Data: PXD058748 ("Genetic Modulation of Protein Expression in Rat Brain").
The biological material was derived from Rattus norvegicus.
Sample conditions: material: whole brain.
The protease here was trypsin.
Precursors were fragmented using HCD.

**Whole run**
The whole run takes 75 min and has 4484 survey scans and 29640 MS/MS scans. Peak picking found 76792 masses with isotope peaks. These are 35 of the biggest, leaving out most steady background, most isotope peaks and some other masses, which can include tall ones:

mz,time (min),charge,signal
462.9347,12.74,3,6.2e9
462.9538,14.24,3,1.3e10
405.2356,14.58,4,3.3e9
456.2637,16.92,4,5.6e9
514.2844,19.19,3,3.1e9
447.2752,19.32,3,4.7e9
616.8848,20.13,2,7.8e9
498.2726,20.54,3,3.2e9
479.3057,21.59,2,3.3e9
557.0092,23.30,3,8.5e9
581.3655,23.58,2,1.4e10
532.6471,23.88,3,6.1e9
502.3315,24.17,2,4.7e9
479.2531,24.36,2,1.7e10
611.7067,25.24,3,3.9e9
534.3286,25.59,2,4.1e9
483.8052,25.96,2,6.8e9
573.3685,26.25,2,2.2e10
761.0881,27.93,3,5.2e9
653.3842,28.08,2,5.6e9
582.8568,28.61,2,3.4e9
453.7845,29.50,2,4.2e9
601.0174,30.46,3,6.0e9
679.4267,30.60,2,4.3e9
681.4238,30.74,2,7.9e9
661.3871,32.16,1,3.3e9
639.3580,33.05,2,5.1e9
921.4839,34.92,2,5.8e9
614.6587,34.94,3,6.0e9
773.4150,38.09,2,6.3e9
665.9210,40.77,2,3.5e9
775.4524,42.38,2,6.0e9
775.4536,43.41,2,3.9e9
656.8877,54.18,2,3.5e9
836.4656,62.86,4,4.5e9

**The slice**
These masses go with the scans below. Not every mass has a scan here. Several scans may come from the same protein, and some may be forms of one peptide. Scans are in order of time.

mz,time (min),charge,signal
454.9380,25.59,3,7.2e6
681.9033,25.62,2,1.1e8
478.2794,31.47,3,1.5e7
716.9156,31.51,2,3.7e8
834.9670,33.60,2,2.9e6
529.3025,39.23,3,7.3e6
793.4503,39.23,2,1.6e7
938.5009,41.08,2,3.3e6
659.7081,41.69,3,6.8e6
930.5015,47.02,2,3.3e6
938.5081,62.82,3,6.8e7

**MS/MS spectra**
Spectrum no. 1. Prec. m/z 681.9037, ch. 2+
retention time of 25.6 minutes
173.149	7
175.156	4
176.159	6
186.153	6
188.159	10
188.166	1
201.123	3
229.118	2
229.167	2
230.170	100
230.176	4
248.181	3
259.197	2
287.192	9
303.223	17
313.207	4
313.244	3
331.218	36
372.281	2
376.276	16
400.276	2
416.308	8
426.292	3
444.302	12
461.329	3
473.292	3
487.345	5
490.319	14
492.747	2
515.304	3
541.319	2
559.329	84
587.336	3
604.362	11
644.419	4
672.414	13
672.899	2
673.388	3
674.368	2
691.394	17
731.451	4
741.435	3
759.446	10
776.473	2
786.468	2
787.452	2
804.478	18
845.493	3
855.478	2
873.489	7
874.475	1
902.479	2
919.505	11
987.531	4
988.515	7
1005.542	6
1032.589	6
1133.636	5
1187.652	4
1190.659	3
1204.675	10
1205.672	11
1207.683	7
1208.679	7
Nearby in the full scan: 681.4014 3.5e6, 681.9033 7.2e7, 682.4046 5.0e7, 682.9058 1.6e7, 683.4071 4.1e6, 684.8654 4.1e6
Sequence: (tmt)-TIDLSNNK(tmt) - 0.99
Source protein: Leucine-rich repeat-containing protein 57 (Lrrc57, Q5FVI3)
Identified fragments:
- 201.12: internal LS
- 229.12: internal ID
- 230.17: intact tag
- 303.22: a1+
- 331.22: b1+
- 376.28: y1+
- 416.31: a2+
- 426.29: b2-H2O+
- 444.30: b2+
- 473.29: y2-NH3+
- 490.32: y2+
- 541.32: b3-H2O+
- 559.33: b3+
- 587.34: y3-NH3+
- 604.36: y3+
- 644.42: a4+
- 672.41: b4+
- 672.90: precursor-H2O++
- 673.39: precursor-NH3++
- 674.37: y4-NH3+
- 691.39: y4+
- 731.45: a5+
- 741.44: b5-H2O+
- 759.45: b5+
- 786.47: y5-H2O+
- 787.45: y5-NH3+
- 804.48: y5+
- 845.49: a6+
- 855.48: b6-H2O+
- 873.49: b6+
- 902.48: y6-NH3+
- 919.51: y6+
- 987.53: b7+
- 1032.59: y7+

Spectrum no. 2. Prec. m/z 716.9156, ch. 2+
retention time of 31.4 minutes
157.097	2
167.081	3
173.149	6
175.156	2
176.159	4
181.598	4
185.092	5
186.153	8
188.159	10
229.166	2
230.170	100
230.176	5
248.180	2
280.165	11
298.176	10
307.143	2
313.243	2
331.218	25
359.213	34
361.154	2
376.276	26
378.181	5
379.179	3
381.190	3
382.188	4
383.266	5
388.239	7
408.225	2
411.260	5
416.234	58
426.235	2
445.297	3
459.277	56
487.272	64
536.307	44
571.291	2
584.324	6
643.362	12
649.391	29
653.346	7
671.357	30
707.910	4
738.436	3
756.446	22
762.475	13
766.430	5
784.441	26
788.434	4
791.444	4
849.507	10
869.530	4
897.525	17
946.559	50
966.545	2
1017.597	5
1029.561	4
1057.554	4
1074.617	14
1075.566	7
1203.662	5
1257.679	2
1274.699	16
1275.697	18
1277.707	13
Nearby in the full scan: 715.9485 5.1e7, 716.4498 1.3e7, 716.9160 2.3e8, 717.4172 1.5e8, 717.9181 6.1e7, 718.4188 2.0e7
Sequence: (tmt)-EGAPSLLC(cam)K(tmt) - 0.99
Source protein: Neurochondrin (Ncdn, O35095)
Identified fragments:
- 157.10: internal PS-CO
- 167.08: internal PS-H2O
- 185.09: internal PS
- 230.17: intact tag
- 280.17: internal PSL-H2O
- 298.18: internal PSL
- 331.22: a1+
- 359.21: b1+
- 376.28: y1+
- 388.24: a2+
- 411.26: internal PSLL
- 416.23: b2+
- 459.28: a3+
- 487.27: b3+
- 536.31: y2+
- 571.29: internal PSLLC(cam)
- 584.32: b4+
- 643.36: a5+
- 649.39: y3+
- 653.35: b5-H2O+
- 671.36: b5+
- 707.91: precursor-H2O++
- 756.45: a6+
- 762.48: y4+
- 766.43: b6-H2O+
- 784.44: b6+
- 849.51: y5+
- 869.53: a7+
- 897.53: b7+
- 946.56: y6+
- 1017.60: y7+
- 1029.56: a8+
- 1057.55: b8+
- 1074.62: y8+

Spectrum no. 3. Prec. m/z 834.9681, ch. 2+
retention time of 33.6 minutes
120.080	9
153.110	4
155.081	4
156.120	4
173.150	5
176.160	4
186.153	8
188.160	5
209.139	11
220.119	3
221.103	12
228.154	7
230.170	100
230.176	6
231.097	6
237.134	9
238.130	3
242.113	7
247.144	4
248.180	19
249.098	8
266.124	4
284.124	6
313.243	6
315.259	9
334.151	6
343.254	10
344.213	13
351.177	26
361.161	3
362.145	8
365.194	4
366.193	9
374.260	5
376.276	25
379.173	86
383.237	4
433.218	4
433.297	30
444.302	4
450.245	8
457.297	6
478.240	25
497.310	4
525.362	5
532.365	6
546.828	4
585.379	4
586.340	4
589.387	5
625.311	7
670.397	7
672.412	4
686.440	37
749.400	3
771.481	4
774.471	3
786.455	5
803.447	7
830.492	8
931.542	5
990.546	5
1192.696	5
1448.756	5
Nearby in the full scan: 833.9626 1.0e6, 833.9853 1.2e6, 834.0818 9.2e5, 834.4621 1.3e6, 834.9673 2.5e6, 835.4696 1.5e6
Sequence: (ac)-AQHVFLTGSPGVGK(tmt) - 0.99
Source protein: AAA+ ATPase domain-containing protein (Ntpcr, A6KJ39)
Identified fragments:
- 120.08: immonium F
- 155.08: internal PG
- 209.14: internal HV-CO
- 230.17: intact tag
- 237.13: internal HV
- 238.13: internal QH-CO
- 242.11: b2+
- 247.14: internal VF
- 266.12: internal QH
- 351.18: a3+
- 361.16: b3-H2O+
- 362.15: b3-NH3+
- 365.19: internal QHV
- 376.28: y1+
- 379.17: b3+
- 433.30: y2+
- 450.25: a4+
- 478.24: b4+
- 532.37: y3+
- 589.39: y4+
- 625.31: b5+
- 686.44: y5+
- 830.49: y7+
- 931.54: y8+

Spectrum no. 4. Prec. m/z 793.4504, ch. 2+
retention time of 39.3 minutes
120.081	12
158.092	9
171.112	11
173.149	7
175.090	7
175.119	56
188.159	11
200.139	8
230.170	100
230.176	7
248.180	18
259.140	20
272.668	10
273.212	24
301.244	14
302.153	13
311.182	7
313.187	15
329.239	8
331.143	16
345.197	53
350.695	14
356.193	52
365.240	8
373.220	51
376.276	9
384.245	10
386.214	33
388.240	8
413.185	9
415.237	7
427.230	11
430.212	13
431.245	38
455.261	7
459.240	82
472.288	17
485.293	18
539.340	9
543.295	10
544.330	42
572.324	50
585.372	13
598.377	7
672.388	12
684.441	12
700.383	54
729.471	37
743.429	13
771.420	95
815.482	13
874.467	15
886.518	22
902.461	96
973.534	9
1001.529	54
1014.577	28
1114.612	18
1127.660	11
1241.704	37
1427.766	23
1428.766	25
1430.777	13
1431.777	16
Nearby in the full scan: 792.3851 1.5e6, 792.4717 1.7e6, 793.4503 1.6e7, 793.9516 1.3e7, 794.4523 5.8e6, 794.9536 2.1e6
Sequence: (tmt)-DNIQAMVIVPTR - 0.99
Source protein: Probable ATP-dependent RNA helicase DDX6 (Ddx6, D3ZD73)
Identified fragments:
- 158.09: y1-NH3+
- 175.12: y1+
- 230.17: intact tag
- 259.14: y2-NH3+
- 302.15: internal AMV
- 313.19: internal IQA
- 331.14: internal QAM
- 345.20: b1+
- 356.19: y3-NH3+
- 373.22: y3+
- 415.24: internal AMVI
- 427.23: internal NIQA
- 430.21: internal QAMV
- 431.25: a2+
- 455.26: y4-NH3+
- 459.24: b2+
- 472.29: y4+
- 544.33: a3+
- 572.32: b3+
- 585.37: y5+
- 672.39: a4+
- 684.44: y6+
- 700.38: b4+
- 743.43: a5+
- 771.42: b5+
- 815.48: y7+
- 874.47: a6+
- 886.52: y8+
- 902.46: b6+
- 973.53: a7+
- 1001.53: b7+
- 1014.58: y9+
- 1114.61: b8+
- 1127.66: y10+
- 1241.70: y11+

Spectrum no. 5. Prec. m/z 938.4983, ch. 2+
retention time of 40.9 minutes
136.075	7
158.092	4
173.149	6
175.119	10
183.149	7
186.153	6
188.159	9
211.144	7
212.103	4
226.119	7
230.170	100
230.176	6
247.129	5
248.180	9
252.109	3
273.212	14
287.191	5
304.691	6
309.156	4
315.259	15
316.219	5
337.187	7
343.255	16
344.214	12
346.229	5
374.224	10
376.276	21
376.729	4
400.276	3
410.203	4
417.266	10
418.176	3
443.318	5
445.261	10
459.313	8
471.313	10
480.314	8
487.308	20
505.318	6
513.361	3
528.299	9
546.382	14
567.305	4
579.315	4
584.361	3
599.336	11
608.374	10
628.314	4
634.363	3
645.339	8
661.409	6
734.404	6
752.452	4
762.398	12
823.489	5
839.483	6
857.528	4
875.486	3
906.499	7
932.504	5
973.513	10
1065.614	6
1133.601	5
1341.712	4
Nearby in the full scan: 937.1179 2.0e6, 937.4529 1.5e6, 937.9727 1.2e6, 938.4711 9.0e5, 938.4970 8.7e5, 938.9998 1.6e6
Sequence: (tmt)-IQM(ox)GIDQTVPLMER - 0.90
Source protein: BLOC-1-related complex subunit 5 (Borcs5, F7EXS9)
Identified fragments:
- 158.09: y1-NH3+
- 175.12: y1+
- 230.17: intact tag
- 315.26: a1+
- 343.26: b1+
- 418.18: y3-NH3+
- 443.32: a2+
- 471.31: b2+
- 628.31: y5-NH3+
- 645.34: y5+
- 839.48: b6-CH4SO+
- 906.50: precursor-CH4SO++
- 973.51: y8+

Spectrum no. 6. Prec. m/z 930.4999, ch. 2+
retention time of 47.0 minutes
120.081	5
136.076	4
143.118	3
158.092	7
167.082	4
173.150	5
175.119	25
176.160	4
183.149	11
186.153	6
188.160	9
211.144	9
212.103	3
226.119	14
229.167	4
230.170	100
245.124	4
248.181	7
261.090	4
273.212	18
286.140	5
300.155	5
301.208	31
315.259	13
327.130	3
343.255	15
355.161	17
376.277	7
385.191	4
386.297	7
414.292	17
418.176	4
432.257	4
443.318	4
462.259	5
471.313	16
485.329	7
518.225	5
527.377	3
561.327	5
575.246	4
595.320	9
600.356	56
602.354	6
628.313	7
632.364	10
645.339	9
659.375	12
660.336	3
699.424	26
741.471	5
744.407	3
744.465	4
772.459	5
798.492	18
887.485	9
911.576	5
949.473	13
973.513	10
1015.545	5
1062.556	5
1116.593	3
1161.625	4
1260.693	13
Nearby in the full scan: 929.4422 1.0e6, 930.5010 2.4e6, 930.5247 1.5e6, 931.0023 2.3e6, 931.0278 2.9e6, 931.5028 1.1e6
Against scan 5, this peptide measures about 16.00 Da lighter. Recurring here: scan 5's b1+, b2+, y1+, y5+ and y8+.
Sequence: (tmt)-IQMGIDQTVPLMER - 0.99
Source protein: BLOC-1-related complex subunit 5 (Borcs5, F7EXS9)
Identified fragments:
- 158.09: y1-NH3+
- 175.12: y1+
- 230.17: intact tag
- 286.14: internal GID
- 315.26: a1+
- 343.26: b1+
- 418.18: y3-NH3+
- 443.32: a2+
- 471.31: b2+
- 602.35: b3+
- 628.31: y5-NH3+
- 645.34: y5+
- 659.38: b4+
- 744.41: y6+
- 744.47: a5+
- 772.46: b5+
- 887.49: b6+
- 973.51: y8+
- 1015.55: b7+
- 1116.59: b8+

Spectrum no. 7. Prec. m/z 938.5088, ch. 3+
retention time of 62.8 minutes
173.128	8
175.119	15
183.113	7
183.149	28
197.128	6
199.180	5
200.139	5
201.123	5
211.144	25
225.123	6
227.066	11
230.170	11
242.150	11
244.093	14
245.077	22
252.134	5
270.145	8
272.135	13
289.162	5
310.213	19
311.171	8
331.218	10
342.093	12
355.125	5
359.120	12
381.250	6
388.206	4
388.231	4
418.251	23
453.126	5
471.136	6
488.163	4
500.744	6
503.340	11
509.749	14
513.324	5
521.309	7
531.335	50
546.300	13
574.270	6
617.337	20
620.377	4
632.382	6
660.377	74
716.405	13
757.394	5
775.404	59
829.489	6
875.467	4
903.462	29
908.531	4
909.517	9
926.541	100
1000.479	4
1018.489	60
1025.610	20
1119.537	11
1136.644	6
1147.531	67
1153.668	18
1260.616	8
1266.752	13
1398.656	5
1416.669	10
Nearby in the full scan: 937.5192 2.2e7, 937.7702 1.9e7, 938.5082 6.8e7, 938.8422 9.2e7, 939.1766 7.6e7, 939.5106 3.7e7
Sequence: (tmt)-TSIEDQDELSSLLQVPLVAGTVNR - 0.99
Source protein: Eukaryotic translation initiation factor 6 (Eif6, Q3KRD8)
Identified fragments:
- 173.13: internal SI-CO
- 175.12: y1+
- 183.11: internal SI-H2O
- 183.15: internal PL-CO
- 197.13: internal VP
- 201.12: internal SI
- 211.14: internal PL
- 227.07: internal ED-H2O
- 230.17: intact tag
- 242.15: internal LQ
- 244.09: internal DQ
- 245.08: internal ED
- 272.14: y2-NH3+
- 289.16: y2+
- 310.21: internal VPL
- 331.22: b1+
- 359.12: internal DQD
- 381.25: internal PLVA
- 388.23: y3+
- 418.25: b2+
- 488.16: internal EDQD
- 503.34: a3+
- 513.32: b3-H2O+
- 531.34: b3+
- 546.30: y5+
- 617.34: y6+
- 632.38: a4+
- 660.38: b4+
- 716.41: y7+
- 757.39: b5-H2O+
- 775.40: b5+
- 829.49: y8+
- 875.47: a6+
- 903.46: b6+
- 908.53: y9-H2O+
- 909.52: y9-NH3+
- 926.54: y9+
- 1000.48: b7-H2O+
- 1018.49: b7+
- 1025.61: y10+
- 1119.54: a8+
- 1136.64: y11-NH3+
- 1147.53: b8+
- 1153.67: y11+
- 1260.62: b9+
- 1266.75: y12+
- 1416.67: b11-H2O+

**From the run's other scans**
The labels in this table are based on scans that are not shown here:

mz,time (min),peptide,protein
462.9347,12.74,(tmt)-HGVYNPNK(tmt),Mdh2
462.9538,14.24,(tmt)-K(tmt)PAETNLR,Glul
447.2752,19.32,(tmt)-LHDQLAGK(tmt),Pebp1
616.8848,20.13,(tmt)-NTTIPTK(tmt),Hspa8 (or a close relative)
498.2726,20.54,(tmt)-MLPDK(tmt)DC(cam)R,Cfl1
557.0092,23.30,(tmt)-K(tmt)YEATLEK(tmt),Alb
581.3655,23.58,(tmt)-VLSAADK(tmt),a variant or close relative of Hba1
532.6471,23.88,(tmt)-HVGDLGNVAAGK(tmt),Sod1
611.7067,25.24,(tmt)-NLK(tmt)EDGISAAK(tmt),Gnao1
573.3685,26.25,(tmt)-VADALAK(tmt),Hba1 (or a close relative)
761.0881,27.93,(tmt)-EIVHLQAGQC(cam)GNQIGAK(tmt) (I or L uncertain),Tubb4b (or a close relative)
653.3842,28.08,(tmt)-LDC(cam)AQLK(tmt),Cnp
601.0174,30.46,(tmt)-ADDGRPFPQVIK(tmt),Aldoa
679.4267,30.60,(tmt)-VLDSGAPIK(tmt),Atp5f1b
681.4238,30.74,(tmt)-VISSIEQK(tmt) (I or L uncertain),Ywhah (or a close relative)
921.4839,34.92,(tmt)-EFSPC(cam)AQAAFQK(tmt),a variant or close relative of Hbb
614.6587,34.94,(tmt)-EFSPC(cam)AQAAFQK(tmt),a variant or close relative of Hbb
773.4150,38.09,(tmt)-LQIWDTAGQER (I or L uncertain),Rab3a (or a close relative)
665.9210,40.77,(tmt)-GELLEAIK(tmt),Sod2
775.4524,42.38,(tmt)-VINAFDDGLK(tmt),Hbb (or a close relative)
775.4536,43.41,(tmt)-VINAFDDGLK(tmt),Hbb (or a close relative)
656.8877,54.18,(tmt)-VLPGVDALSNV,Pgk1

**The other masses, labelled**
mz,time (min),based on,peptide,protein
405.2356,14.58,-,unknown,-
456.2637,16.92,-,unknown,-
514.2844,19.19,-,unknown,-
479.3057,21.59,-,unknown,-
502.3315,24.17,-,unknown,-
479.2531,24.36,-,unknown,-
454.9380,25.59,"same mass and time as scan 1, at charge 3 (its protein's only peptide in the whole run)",(tmt)-TIDLSNNK(tmt),Lrrc57 (rests on one peptide)
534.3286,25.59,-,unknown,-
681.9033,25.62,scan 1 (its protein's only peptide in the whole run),(tmt)-TIDLSNNK(tmt),Lrrc57 (rests on one peptide)
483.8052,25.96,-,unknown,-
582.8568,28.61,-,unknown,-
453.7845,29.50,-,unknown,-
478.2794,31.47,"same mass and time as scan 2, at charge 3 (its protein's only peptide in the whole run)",(tmt)-EGAPSLLC(cam)K(tmt),Ncdn (rests on one peptide)
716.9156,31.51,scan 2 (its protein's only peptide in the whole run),(tmt)-EGAPSLLC(cam)K(tmt),Ncdn (rests on one peptide)
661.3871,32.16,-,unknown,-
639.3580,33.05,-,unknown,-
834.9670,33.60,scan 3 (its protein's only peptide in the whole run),(ac)-AQHVFLTGSPGVGK(tmt),Ntpcr (rests on one peptide)
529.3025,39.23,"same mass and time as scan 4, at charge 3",(tmt)-DNIQAMVIVPTR,Ddx6
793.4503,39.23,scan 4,(tmt)-DNIQAMVIVPTR,Ddx6
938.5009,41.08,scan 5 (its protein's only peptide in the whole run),(tmt)-IQM(ox)GIDQTVPLMER,Borcs5 (rests on one peptide)
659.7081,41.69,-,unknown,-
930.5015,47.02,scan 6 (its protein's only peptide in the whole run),(tmt)-IQMGIDQTVPLMER,Borcs5 (rests on one peptide)
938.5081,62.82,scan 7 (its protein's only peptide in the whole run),(tmt)-TSIEDQDELSSLLQVPLVAGTVNR,Eif6 (rests on one peptide)
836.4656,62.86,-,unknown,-